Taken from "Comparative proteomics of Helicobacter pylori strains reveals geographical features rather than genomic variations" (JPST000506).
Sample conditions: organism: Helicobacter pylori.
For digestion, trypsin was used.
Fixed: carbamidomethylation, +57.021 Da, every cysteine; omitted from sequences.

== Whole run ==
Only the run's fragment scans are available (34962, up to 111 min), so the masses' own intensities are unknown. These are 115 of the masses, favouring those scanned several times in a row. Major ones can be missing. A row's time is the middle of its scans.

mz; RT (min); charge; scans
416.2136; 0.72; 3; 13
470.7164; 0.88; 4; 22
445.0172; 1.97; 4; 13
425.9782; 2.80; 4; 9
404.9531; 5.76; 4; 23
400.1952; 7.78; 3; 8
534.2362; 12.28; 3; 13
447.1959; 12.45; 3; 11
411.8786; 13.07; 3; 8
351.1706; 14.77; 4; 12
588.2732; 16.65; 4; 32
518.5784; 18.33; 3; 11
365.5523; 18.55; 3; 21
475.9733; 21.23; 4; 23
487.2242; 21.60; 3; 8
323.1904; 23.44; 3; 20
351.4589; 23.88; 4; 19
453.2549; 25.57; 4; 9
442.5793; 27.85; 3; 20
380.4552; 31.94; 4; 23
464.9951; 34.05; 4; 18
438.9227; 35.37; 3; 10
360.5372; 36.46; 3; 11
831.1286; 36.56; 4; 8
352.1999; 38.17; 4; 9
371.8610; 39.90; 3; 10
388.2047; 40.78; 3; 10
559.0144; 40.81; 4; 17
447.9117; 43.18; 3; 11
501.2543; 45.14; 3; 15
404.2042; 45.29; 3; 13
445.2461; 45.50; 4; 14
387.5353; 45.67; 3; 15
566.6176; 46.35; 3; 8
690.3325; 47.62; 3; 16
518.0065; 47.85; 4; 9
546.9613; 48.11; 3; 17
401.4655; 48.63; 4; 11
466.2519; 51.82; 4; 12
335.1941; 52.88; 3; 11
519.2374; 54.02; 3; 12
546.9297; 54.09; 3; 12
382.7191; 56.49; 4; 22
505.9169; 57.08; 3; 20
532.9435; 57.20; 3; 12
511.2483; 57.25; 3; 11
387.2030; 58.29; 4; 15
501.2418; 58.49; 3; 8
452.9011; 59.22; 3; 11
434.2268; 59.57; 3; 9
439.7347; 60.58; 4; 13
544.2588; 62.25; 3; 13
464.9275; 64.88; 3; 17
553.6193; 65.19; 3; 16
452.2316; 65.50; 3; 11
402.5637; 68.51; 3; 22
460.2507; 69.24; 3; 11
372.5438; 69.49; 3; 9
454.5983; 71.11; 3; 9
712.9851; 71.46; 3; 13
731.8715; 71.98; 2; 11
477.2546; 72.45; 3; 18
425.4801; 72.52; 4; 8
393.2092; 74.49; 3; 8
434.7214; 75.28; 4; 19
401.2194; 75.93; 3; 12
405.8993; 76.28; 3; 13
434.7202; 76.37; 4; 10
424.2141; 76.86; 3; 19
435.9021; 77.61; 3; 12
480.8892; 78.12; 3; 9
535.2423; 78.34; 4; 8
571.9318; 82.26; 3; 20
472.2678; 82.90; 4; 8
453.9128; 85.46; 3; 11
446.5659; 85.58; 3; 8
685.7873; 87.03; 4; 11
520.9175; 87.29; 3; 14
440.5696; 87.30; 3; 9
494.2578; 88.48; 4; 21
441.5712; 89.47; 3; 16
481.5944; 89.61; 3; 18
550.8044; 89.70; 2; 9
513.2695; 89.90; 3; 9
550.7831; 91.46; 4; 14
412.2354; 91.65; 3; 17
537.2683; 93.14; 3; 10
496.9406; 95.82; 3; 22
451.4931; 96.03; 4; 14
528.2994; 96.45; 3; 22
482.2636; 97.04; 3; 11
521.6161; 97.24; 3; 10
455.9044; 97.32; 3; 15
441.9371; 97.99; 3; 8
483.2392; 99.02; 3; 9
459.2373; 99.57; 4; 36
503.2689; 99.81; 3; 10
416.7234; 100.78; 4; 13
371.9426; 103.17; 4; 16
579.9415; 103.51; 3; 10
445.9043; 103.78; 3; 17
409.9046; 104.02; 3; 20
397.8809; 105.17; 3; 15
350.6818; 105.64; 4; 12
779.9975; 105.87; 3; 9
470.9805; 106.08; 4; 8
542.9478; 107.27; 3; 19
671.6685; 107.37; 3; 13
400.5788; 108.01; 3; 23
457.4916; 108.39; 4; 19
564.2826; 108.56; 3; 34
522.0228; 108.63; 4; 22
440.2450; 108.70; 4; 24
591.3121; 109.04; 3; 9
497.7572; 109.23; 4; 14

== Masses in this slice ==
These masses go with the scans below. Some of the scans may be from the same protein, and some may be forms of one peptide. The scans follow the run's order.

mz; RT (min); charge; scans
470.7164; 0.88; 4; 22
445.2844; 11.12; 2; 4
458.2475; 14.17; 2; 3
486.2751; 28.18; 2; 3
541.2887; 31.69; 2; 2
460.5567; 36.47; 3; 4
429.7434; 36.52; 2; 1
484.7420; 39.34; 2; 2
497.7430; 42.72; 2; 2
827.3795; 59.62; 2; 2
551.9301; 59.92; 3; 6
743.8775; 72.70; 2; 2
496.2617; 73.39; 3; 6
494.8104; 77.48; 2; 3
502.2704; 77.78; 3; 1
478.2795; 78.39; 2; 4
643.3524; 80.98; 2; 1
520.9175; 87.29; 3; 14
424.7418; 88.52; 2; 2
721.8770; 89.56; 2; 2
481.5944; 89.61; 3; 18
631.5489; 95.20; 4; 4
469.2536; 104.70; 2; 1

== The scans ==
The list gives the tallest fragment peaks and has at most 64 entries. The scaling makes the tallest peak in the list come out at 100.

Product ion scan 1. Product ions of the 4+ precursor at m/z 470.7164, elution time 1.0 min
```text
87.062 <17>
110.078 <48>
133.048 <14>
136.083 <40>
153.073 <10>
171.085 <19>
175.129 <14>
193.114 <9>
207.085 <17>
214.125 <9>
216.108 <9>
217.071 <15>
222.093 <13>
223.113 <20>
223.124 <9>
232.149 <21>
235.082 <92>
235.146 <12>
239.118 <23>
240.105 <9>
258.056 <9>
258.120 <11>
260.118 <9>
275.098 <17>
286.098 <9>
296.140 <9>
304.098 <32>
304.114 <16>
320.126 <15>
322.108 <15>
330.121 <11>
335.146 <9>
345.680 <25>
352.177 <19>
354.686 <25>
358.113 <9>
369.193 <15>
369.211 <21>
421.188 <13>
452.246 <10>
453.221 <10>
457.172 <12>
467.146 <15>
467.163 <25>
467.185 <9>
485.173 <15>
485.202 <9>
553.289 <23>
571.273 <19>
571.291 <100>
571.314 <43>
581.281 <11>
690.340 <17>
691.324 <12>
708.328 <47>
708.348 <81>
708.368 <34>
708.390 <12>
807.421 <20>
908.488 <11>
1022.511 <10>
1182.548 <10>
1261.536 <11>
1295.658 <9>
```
Proposed peptides: {"M[+15.9949]SSYVNCNTVHTTHGR": "99%"}
Source protein: OorB subunit of 2-oxoglutarate:acceptor oxidoreductase (oorB, O68229)
What each peak is:
ion	m/z
y5	571.291
y6	708.348
b3-H2O	304.098
y6-H2O++	345.680
b4-H2O	467.163
y6++	354.686
y5-H2O	553.289
y7	807.421
y3-NH3	352.177
y6-H2O	690.340
b3	322.108
b4	485.173
y3	369.193
y6-NH3	691.324
a4	457.172
y10	1182.548
y9	1022.511
y4-NH3	453.221

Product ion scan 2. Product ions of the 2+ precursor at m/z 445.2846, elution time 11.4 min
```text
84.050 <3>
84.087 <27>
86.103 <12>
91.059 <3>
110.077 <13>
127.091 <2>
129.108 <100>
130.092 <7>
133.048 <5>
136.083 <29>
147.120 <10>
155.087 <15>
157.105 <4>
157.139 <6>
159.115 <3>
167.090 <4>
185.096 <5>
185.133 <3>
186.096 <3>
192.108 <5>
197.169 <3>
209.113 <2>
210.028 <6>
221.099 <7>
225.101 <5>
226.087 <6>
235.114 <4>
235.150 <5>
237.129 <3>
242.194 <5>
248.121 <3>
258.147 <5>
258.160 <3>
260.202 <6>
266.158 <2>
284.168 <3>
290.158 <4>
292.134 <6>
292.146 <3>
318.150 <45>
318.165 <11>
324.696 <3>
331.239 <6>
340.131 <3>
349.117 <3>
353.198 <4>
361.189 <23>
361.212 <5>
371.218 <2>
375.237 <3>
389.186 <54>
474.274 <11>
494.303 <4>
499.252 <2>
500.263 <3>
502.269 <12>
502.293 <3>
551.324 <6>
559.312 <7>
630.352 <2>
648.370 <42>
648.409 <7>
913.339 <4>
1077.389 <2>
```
Proposed peptides: {"LKPGYAIK": "90%"}
Source protein: Small ribosomal subunit protein bS1 (rpsA, P56008)
What each peak is:
ion	m/z
y6	648.370
y5	551.324
y3	331.239
y2	260.202
b2	242.194
y4	494.303
y6++	324.696
b6	630.352

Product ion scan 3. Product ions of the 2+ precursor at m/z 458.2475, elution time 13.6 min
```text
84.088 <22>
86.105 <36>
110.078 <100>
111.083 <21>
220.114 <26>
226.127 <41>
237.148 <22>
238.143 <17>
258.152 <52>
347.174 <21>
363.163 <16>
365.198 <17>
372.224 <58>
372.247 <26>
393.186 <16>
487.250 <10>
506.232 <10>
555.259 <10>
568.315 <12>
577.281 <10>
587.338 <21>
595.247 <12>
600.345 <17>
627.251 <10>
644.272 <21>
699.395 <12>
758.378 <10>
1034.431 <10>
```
Proposed peptides: {"ESVLDPQK": "90%"}
Source protein: OorB subunit of 2-oxoglutarate:acceptor oxidoreductase (oorB, O68229)
What each peak is:
ion	m/z
y3	372.224
y5	600.345
y6	699.395
y4	487.250

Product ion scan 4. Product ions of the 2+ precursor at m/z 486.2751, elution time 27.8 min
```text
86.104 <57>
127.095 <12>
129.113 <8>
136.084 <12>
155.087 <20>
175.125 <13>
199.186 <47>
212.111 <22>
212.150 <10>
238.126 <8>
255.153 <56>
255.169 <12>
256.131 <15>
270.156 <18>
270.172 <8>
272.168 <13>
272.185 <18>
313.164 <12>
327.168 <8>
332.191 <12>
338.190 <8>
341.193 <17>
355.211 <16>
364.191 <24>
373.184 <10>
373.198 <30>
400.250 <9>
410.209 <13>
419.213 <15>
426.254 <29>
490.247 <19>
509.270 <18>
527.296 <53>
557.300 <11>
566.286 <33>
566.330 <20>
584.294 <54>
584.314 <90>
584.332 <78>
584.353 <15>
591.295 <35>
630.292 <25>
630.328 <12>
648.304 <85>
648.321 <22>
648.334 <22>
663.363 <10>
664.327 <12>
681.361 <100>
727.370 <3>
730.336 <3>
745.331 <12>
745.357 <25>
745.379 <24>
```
Proposed peptides: {"LLPGTAM[+15.9949]PR": "90%"}
Source protein: Cytochrome C (C2842_07985, A0A1Q2S621)
What each peak is:
ion	m/z
y5-CH4SO	527.296
y5	591.295
y6-H2O	630.292
y7	745.357
y6	648.321
y4	490.247
y3-CH4SO	355.211
y3	419.213
y2	272.168
y7++	373.184
R immonium	129.113
y7-H2O	727.370

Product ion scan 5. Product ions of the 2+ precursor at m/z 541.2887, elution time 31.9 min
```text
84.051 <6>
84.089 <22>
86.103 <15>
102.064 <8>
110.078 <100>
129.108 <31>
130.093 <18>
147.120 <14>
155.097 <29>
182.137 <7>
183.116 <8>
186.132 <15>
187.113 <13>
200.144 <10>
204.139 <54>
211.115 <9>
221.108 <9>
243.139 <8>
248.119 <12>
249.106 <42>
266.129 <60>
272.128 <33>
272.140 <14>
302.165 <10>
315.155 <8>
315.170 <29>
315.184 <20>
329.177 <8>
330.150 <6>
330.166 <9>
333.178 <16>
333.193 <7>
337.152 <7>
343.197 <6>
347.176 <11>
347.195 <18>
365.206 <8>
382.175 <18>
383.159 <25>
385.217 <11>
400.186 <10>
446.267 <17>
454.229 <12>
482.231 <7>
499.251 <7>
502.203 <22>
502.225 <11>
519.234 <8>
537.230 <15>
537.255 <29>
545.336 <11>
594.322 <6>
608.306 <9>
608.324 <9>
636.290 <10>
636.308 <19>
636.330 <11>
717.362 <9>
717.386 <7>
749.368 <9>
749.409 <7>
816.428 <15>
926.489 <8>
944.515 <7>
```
Proposed peptides: {"HQVGDVLEGK": "95%"}
Source protein: Small ribosomal subunit protein bS1 (rpsA, P56008)
What each peak is:
ion	m/z
b2	266.129
y2	204.139
y3-H2O	315.170
y4	446.267
y3	333.178
y2-NH3	187.113
b2-H2O	248.119
y5	545.336
b5-H2O	519.234
y9	944.515
b7	749.409
y7	717.386

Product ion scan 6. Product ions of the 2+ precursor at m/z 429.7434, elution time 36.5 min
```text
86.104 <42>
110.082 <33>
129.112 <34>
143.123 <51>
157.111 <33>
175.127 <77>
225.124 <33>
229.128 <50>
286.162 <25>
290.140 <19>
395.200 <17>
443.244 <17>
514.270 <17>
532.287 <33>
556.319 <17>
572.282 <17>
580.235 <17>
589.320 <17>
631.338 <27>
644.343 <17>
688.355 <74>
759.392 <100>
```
Proposed peptides: {"VAGVELDR": "99%"}
Source protein: Large ribosomal subunit protein bL20 (rplT, A0A0L0Q7E5)
What each peak is:
ion	m/z
y7	759.392
y6	688.355
R immonium	129.112
y5	631.338
y2	290.140
y4-H2O	514.270

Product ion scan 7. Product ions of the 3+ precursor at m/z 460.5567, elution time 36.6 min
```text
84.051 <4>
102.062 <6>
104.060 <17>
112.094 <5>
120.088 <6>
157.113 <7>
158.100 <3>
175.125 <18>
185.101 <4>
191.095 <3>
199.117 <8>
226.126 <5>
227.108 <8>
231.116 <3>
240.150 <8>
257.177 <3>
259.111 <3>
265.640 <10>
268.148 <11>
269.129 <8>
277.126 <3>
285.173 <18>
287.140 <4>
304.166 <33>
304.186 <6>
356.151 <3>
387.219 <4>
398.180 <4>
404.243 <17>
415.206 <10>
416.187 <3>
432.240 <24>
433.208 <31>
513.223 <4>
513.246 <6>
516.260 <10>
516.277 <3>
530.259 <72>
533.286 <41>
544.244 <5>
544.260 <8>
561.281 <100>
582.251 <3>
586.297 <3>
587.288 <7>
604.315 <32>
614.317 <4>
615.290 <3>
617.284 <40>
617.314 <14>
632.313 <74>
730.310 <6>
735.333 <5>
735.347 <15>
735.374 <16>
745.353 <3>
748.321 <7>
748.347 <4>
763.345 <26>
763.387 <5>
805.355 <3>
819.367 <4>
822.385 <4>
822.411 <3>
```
Proposed peptides: {"RQFEAMSPEER": "99%"}
Source protein: OorB subunit of 2-oxoglutarate:acceptor oxidoreductase (oorB, O68229)
What each peak is:
ion	m/z
b4	561.281
b5	632.313
y4	530.259
a4	533.286
y5	617.284
y2	304.166
y3	433.208
b6	763.345
b3	432.240
a3	404.243
b3-NH3	415.206
y6	748.321
y6-H2O	730.310
b4-NH3	544.244
y4-NH3	513.223
b5-H2O	614.317
y7	819.367
y2-NH3	287.140
b5-NH3	615.290
a2	257.177
b6-H2O	745.353

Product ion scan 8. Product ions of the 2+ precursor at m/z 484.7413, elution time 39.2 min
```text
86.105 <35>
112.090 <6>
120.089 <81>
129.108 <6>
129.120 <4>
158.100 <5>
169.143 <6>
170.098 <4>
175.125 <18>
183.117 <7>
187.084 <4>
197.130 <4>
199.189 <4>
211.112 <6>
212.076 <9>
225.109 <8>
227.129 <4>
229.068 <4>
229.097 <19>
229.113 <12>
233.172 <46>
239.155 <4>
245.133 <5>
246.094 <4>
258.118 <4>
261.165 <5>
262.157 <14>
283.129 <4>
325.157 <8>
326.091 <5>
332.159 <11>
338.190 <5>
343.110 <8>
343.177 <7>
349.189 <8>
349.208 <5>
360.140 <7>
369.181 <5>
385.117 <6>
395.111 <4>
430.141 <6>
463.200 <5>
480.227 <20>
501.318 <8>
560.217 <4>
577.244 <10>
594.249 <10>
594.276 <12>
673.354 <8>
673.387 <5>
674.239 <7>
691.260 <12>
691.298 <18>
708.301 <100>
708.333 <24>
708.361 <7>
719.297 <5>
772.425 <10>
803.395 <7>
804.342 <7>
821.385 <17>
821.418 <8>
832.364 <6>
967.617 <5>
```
Proposed peptides: {"FLNNMSSR": "99%"}
Source protein: Flagellar motor switch protein FliG (fliG, O25119)
What each peak is:
ion	m/z
y6	708.301
y4	480.227
y6-NH3	691.298
y7	821.385
y2	262.157
y5	594.276
y3-NH3	332.159
y5-NH3	577.244
y3	349.189
y7-H2O	803.395
b2	261.165
y4-NH3	463.200

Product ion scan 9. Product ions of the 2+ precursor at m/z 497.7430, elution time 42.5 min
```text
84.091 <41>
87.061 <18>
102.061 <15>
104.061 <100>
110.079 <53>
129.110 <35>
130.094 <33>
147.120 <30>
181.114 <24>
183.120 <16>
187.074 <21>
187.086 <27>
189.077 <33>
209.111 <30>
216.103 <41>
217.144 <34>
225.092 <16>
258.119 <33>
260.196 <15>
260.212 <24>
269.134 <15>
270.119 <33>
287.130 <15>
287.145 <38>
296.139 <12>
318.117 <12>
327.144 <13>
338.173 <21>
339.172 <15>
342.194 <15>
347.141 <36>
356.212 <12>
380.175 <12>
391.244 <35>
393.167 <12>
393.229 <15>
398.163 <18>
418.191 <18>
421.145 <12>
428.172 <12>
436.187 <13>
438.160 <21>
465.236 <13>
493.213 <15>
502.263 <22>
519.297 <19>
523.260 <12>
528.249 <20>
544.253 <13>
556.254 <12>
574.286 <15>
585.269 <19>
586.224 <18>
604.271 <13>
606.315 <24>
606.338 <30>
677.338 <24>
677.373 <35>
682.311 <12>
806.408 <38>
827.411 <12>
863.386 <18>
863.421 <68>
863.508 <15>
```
Proposed peptides: {"MGEASQMLK": "99%"}
Source protein: OorB subunit of 2-oxoglutarate:acceptor oxidoreductase (oorB, O68229)
What each peak is:
ion	m/z
y8	863.421
y7	806.408
y3	391.244
y6	677.373
y5	606.338
y4-NH3	502.263
y4	519.297
b6-H2O	586.224
y2	260.196
b3	318.117

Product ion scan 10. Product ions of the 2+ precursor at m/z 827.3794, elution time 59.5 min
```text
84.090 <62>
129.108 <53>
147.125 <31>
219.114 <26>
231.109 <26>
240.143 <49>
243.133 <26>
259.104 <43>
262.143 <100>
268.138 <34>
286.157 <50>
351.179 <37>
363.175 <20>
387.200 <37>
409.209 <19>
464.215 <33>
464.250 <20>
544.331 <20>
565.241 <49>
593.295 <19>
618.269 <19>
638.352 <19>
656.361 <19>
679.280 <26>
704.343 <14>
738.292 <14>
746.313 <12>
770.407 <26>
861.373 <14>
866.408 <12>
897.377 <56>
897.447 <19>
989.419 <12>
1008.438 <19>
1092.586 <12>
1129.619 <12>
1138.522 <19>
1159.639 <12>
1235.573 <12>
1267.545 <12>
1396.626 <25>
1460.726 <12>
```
Proposed peptides: {"EKEELQAFNTSDDK": "90%"}
Source protein: Small ribosomal subunit protein bS1 (rpsA, P56008)
What each peak is:
ion	m/z
y2	262.143
y8	897.377
y5	565.241
y6	679.280
y12	1396.626
y9-NH3	1008.438
y10	1138.522
y11	1267.545

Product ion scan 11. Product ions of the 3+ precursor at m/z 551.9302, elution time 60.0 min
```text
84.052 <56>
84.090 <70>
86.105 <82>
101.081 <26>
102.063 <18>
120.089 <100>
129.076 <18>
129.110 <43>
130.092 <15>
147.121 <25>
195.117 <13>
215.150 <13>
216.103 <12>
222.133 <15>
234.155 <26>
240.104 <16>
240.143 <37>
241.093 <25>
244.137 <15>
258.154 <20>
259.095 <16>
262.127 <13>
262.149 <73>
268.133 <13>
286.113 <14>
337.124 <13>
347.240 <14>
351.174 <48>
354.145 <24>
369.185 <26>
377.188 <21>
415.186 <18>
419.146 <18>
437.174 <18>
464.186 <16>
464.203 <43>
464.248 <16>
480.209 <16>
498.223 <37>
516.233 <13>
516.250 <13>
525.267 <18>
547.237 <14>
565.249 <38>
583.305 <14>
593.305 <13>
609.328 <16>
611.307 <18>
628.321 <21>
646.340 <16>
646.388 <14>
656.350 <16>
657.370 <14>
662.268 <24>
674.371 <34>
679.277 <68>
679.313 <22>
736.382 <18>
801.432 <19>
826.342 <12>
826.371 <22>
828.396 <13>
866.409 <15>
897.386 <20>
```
The same neutral mass as scan 10, in a different charge state. Recurring here: scan 10's y5, y6 and y8.
Proposed peptides: {"EKEELQAFNTSDDK": "90%"}
Source protein: Small ribosomal subunit protein bS1 (rpsA, P56008)
What each peak is:
ion	m/z
y6	679.277
y4	464.203
y5	565.249
b4-H2O	498.223
y6-NH3	662.268
y7	826.371
y8	897.386
b5-H2O	611.307
y5-H2O	547.237
b4	516.233
b7	828.396

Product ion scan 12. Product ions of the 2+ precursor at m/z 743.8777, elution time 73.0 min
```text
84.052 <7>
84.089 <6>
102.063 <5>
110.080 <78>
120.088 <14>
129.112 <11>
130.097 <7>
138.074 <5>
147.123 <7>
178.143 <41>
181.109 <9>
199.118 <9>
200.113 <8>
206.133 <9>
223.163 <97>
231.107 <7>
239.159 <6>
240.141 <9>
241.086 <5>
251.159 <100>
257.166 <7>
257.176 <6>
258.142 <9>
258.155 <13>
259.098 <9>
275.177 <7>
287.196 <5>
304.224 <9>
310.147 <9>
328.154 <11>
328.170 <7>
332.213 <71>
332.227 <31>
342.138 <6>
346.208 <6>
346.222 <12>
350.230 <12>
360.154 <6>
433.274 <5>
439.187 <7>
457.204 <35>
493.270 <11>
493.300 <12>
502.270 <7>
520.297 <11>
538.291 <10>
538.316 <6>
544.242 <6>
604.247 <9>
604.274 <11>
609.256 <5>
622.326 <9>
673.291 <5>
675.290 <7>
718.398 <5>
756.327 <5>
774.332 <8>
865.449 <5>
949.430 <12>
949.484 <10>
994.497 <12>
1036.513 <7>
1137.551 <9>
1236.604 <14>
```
Proposed peptides: {"HLVTSPTEEFAQK": "99%"}
Source protein: Small ribosomal subunit protein bS1 (rpsA, P56008)
What each peak is:
ion	m/z
b3-H2O	332.213
y11	1236.604
b9	994.497
y4	493.270
b5-H2O	520.297
y8	949.484
b5	538.291
y10	1137.551
y5	622.326
y2-NH3	258.142
y9	1036.513
y2	275.177
y3	346.208
b7-H2O	718.398
b8	865.449

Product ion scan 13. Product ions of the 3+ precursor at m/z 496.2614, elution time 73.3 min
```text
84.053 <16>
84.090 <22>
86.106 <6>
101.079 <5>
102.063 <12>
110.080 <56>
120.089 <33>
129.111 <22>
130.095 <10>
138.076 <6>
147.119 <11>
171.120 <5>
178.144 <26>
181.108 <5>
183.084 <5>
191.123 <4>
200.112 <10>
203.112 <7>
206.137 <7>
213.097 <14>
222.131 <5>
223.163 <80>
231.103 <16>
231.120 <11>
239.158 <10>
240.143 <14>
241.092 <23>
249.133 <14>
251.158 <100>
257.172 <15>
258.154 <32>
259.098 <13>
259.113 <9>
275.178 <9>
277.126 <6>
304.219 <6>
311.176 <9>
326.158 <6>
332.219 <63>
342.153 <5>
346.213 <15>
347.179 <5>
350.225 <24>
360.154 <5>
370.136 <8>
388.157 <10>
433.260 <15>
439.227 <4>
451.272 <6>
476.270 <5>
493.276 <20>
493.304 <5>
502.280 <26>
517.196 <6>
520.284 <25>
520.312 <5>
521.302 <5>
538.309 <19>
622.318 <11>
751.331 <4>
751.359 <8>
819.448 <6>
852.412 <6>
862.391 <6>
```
Same neutral mass as scan 12, at another charge and at about the same time. The peaks in common include that scan's y2, y3, y4 and y5.
Proposed peptides: {"HLVTSPTEEFAQK": "99%"}
Source protein: Small ribosomal subunit protein bS1 (rpsA, P56008)
What each peak is:
ion	m/z
b5-H2O	520.284
b3	350.225
y4	493.276
b5	538.309
b4-H2O	433.260
y3	346.213
y5	622.318
y2	275.178
y6	751.359
b4	451.272
y7	852.412

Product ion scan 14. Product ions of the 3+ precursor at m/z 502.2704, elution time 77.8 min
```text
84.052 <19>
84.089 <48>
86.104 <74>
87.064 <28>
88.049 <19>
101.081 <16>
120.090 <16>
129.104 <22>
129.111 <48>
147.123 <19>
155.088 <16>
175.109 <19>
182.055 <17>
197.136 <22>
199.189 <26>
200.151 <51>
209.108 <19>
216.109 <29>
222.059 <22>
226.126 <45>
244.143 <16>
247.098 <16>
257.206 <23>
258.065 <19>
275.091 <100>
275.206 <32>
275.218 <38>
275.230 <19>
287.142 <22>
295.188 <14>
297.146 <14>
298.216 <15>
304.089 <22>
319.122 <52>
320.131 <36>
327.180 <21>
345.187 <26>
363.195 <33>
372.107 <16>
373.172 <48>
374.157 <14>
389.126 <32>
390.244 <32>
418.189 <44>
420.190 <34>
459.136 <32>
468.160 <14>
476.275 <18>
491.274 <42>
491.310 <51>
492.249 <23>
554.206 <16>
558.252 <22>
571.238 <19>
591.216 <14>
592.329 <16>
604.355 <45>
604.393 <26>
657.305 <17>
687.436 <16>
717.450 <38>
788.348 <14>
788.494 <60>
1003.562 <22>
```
Proposed peptides: {"NCNLSQALITDKK": "99%"}
Source protein: Septum site-determining protein MinD (BB468_01745, A0AB36S1R1)
What each peak is:
ion	m/z
y7	788.494
y5	604.355
y4	491.274
y6	717.450
y2	275.206
b3	389.126
y9	1003.562
b5-H2O	571.238
b7	788.348

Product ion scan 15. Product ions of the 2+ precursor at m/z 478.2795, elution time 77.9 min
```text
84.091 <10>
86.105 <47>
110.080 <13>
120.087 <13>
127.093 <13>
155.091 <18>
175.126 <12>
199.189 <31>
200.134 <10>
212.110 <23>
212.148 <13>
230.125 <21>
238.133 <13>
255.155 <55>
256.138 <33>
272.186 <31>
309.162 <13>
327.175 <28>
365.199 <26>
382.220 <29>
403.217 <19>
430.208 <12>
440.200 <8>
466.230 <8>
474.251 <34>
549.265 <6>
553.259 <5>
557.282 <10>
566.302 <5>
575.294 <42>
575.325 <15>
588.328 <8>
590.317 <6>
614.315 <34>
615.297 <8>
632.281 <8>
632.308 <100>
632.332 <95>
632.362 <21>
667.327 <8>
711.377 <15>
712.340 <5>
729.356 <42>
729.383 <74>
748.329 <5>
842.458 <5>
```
Compared with scan 4, this peptide measures about 15.99 Da lighter. Shifted by that mass: scan 4's y3 to 403.217, y4 to 474.251, y5 to 575.294.
Proposed peptides: {"LLPGTAMPR": "99%"}
Source protein: Cytochrome C (C2842_07985, A0A1Q2S621)
What each peak is:
ion	m/z
y6	632.308
y7	729.383
y5	575.294
y4	474.251
y6-H2O	614.315
y3	403.217
y5-H2O	557.282
y6-NH3	615.297
y7-NH3	712.340
y8	842.458

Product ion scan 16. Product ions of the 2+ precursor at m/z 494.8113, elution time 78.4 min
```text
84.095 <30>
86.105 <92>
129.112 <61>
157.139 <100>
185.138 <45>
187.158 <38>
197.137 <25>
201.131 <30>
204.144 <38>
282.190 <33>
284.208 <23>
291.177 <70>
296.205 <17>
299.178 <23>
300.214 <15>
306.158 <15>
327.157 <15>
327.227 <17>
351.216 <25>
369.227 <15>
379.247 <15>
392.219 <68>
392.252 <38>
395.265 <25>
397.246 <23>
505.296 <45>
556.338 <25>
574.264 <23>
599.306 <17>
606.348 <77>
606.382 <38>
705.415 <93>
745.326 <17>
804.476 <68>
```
Proposed peptides: {"AIVVTITSGK": "99%"}
Source protein: Septum site-determining protein MinD (BB468_01745, A0AB36S1R1)
What each peak is:
ion	m/z
y7	705.415
y6	606.348
y4	392.219
y8	804.476
y5	505.296

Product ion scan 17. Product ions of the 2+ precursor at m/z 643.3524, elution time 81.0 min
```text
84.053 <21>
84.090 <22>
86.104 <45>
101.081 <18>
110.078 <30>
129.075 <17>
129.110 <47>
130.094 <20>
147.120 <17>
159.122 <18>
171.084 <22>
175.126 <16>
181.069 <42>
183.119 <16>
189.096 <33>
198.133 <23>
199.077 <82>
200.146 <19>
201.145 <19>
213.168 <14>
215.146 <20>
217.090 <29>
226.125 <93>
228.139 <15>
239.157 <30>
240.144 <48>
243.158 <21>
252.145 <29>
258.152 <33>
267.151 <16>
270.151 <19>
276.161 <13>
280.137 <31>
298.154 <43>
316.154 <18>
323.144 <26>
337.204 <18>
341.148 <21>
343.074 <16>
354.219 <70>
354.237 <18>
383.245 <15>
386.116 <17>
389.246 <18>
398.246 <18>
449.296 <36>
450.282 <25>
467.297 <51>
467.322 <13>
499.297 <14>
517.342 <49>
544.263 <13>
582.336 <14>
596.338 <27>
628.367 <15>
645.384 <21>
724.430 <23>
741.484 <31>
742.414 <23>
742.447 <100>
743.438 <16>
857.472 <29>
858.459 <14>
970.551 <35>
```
Against scan 3, the neutral mass is about 370.21 Da heavier. Shifted by that mass: scan 3's y3 to 742.447 (y6 here), y4 to 857.472 (y7 here), y5 to 970.551 (y8 here).
Proposed peptides: {"ESVLDPQKLEK": "99%"}
Source protein: OorB subunit of 2-oxoglutarate:acceptor oxidoreductase (oorB, O68229)
What each peak is:
ion	m/z
y6	742.447
y4	517.342
y8	970.551
y7	857.472
y6-H2O	724.430
y5	645.384
b3	316.154
y3	389.246
y5-NH3	628.367
b5	544.263
y2	276.161

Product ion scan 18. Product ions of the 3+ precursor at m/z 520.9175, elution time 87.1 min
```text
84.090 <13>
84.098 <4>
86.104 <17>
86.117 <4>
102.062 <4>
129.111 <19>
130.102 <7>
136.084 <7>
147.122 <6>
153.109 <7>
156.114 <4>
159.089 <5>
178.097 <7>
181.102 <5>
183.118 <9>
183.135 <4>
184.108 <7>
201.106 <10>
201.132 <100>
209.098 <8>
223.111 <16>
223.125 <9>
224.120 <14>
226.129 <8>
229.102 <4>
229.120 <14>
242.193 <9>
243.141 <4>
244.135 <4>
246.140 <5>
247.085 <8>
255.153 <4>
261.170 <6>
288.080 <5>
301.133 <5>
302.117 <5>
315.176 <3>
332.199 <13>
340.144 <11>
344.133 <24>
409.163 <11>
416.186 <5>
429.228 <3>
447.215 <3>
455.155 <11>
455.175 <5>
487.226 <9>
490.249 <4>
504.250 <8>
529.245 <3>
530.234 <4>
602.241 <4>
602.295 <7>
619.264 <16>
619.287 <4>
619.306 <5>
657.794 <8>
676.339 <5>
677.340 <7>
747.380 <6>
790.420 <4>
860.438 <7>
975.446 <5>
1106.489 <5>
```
Proposed peptides: {"DLEPMDLKN[+0.9840]GDANK": "50%"}
Source protein: Cytochrome C (C2842_07985, A0A1Q2S621), if the peptide is right
What each peak is:
ion	m/z
y6	619.264
b2	229.120
b3-H2O	340.144
y5	504.250
y12-H2O++	657.794
y8	860.438
y11++	602.295
y6-H2O++	301.133
y6-NH3	602.241
b9++	529.245
y4	447.215

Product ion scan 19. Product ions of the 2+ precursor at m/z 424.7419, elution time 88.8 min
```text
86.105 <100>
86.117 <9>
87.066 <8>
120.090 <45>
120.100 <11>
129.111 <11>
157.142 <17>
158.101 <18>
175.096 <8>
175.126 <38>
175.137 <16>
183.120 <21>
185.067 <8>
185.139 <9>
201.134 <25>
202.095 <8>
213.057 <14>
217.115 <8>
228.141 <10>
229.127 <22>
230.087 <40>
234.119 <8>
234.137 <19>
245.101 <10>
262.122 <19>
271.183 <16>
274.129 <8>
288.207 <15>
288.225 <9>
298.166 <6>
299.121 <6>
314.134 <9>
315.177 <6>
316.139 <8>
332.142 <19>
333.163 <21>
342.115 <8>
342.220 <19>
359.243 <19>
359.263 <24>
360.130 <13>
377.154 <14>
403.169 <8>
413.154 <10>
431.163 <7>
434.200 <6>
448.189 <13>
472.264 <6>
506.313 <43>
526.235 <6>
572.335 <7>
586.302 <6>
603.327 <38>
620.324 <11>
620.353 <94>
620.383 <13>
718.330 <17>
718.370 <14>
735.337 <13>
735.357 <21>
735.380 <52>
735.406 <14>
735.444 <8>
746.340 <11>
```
Proposed peptides: {"LDNFAIR": "99%"}
Source protein: Flagellar motor switch protein FliG (fliG, O25119)
What each peak is:
ion	m/z
y5	620.353
y6	735.380
y4	506.313
y5-NH3	603.327
y3-NH3	342.220
y3	359.243
y2-NH3	271.183
y2	288.207
y6-NH3	718.370
int(DNFA)	448.189

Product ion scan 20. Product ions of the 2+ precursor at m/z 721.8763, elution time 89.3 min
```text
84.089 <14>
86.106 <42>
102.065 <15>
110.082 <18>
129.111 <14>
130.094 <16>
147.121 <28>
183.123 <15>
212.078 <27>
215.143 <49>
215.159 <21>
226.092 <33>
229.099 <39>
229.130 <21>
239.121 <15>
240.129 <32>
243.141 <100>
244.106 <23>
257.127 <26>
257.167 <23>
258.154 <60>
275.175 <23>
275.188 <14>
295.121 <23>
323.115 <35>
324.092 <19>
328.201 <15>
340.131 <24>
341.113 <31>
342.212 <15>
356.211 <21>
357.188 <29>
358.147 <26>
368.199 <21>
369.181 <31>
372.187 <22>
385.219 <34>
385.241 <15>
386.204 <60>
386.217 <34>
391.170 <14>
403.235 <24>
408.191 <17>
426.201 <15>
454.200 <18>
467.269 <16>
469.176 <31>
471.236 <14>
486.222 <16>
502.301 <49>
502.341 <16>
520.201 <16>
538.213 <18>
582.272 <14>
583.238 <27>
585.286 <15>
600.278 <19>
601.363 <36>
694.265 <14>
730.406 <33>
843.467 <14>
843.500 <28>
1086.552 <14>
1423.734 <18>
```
Proposed peptides: {"LENNELEVVQQK": "99%"}
Source protein: ATP F0F1 synthase subunit delta (DD751_05700, A0A496H3X2)
What each peak is:
ion	m/z
y3-NH3	386.204
a2	215.143
y4	502.301
y5	601.363
y3-H2O	385.219
y6	730.406
y7	843.500
b5-NH3	583.238
y3	403.235
y2	275.175
b5	600.278
b4-NH3	454.200
int(NELE)	486.222

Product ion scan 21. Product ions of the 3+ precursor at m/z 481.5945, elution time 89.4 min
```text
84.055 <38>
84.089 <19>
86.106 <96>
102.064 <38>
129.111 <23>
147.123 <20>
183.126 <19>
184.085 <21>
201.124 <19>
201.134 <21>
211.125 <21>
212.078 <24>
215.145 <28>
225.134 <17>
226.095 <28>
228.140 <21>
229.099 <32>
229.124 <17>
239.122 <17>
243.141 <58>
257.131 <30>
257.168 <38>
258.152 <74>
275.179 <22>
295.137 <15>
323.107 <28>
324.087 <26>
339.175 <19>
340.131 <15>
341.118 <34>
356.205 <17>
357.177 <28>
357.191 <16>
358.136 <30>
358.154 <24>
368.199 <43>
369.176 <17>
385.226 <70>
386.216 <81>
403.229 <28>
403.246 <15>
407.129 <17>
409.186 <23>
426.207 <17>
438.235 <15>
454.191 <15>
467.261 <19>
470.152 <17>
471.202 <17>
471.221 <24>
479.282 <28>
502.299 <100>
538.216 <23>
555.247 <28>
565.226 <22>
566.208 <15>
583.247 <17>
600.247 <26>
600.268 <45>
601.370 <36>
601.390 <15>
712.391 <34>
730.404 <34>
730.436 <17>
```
Same neutral mass as scan 20, at another charge and at about the same time. Recurring here: that scan's b5, y3, y4, y5 and y6.
Proposed peptides: {"LENNELEVVQQK": "99%"}
Source protein: ATP F0F1 synthase subunit delta (DD751_05700, A0A496H3X2)
What each peak is:
ion	m/z
y4	502.299
y4-NH3++	243.141
b5	600.268
y5	601.370
y6	730.404
y6-H2O	712.391
int(ENN)	358.136
y3	403.229
b3	357.177
b4	471.221
b5-NH3	583.247
y6-NH3++	357.191
b4-NH3	454.191

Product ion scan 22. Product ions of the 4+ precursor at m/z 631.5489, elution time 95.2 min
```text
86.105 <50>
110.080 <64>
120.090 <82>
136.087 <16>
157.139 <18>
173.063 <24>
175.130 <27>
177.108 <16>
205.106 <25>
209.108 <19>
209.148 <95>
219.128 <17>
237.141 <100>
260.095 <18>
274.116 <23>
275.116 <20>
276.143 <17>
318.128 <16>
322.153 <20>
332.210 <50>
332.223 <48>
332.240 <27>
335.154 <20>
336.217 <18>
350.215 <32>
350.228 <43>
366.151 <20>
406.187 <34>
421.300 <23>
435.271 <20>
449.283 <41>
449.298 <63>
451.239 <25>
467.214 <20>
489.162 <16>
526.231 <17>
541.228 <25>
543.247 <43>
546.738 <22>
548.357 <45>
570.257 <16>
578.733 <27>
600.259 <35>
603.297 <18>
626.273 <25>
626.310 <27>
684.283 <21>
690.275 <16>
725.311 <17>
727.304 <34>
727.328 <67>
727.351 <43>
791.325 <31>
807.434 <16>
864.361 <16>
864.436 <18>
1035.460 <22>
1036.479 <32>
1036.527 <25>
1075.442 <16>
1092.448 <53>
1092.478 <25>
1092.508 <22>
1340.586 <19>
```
Proposed peptides: {"HVIVVSGDGDGFAIGGNHTM[+15.9949]HACR": "90%"}
Source protein: OorB subunit of 2-oxoglutarate:acceptor oxidoreductase (oorB, O68229)
What each peak is:
ion	m/z
y6-CH4SO	727.328
b3-H2O	332.210
b5	548.357
y4	543.247
b4	449.283
y3	406.187
b3	350.215
b11	1036.479
y6	791.325
y10++	578.733
y9-H2O++	541.228
y11-H2O++	626.273
y10-CH4SO++	546.738
y2	335.154
int(GGNH)	366.151
y12	1340.586
b9	864.436
y21+++	725.311
b2-H2O	219.128
y5	690.275
b8	807.434
y2-NH3	318.128

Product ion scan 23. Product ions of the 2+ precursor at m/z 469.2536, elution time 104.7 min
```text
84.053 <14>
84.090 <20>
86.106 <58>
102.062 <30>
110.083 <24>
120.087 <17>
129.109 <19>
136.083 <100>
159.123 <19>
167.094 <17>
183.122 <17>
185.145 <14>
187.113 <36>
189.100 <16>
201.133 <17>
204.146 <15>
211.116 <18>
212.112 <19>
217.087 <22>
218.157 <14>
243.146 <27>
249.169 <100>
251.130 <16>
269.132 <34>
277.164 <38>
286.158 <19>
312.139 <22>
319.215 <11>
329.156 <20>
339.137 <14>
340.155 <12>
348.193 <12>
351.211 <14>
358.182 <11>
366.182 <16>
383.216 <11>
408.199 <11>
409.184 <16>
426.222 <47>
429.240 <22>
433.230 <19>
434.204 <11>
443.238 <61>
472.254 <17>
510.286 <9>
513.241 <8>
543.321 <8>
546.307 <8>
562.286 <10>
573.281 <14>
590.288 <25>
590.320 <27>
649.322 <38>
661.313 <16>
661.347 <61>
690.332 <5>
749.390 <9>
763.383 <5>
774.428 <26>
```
Proposed peptides: {"YLAFPNGR": "90%"}
Source protein: Chemotaxis protein CheV2 (cheV2, O25337)
What each peak is:
ion	m/z
y6	661.347
y4	443.238
y7	774.428
y3-NH3	329.156
y5-NH3	573.281
b3	348.193
b7	763.383

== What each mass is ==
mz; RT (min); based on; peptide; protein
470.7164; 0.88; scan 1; M[+15.9949]SSYVNCNTVHTTHGR; oorB
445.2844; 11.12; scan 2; LKPGYAIK; rpsA
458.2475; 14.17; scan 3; ESVLDPQK; oorB
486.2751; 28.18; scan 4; LLPGTAM[+15.9949]PR; Cytochrome C (A0A1Q2S621)
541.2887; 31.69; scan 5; HQVGDVLEGK; rpsA
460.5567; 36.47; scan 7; RQFEAMSPEER; oorB
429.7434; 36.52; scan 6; VAGVELDR; rplT
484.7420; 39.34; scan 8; FLNNMSSR; fliG
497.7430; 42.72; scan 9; MGEASQMLK; oorB
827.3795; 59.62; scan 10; EKEELQAFNTSDDK; rpsA
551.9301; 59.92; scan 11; EKEELQAFNTSDDK; rpsA
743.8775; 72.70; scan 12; HLVTSPTEEFAQK; rpsA
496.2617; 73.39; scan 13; HLVTSPTEEFAQK; rpsA
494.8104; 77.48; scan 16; AIVVTITSGK; Septum site-determining protein MinD (A0AB36S1R1)
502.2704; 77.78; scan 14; NCNLSQALITDKK; Septum site-determining protein MinD (A0AB36S1R1)
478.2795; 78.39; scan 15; LLPGTAMPR; Cytochrome C (A0A1Q2S621)
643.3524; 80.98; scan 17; ESVLDPQKLEK; oorB
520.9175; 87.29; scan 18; DLEPMDLKN[+0.9840]GDANK (uncertain); Cytochrome C (A0A1Q2S621), if the peptide is right
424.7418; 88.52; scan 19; LDNFAIR; fliG
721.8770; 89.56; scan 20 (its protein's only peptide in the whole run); LENNELEVVQQK; ATP F0F1 synthase subunit delta (A0A496H3X2) (rests on one peptide)
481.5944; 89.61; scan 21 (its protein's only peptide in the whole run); LENNELEVVQQK; ATP F0F1 synthase subunit delta (A0A496H3X2) (rests on one peptide)
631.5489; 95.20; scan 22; HVIVVSGDGDGFAIGGNHTM[+15.9949]HACR; oorB
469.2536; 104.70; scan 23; YLAFPNGR; cheV2

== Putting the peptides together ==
- Scans 1, 3, 7, 9, 17 and 22: 6 peptides of OorB subunit of 2-oxoglutarate:acceptor oxidoreductase (oorB, O68229). These scans cover residues 57-72, 88-111, 172-182, 213-221 and 231-241 of its 274 residues.
- Scans 2, 5, 10, 11, 12 and 13: 4 peptides of Small ribosomal subunit protein bS1 (rpsA, P56008). These scans cover residues 286-293, 373-382, 445-457 and 532-545 of its 556 residues.
- Scans 8 and 19: 2 peptides of Flagellar motor switch protein FliG (fliG, O25119). These scans cover residues 254-260 and 286-293 of its 343 residues.
- Scans 14 and 16: 2 peptides of Septum site-determining protein MinD (BB468_01745, A0AB36S1R1). These scans cover residues 2-11 and 67-79 of its 268 residues.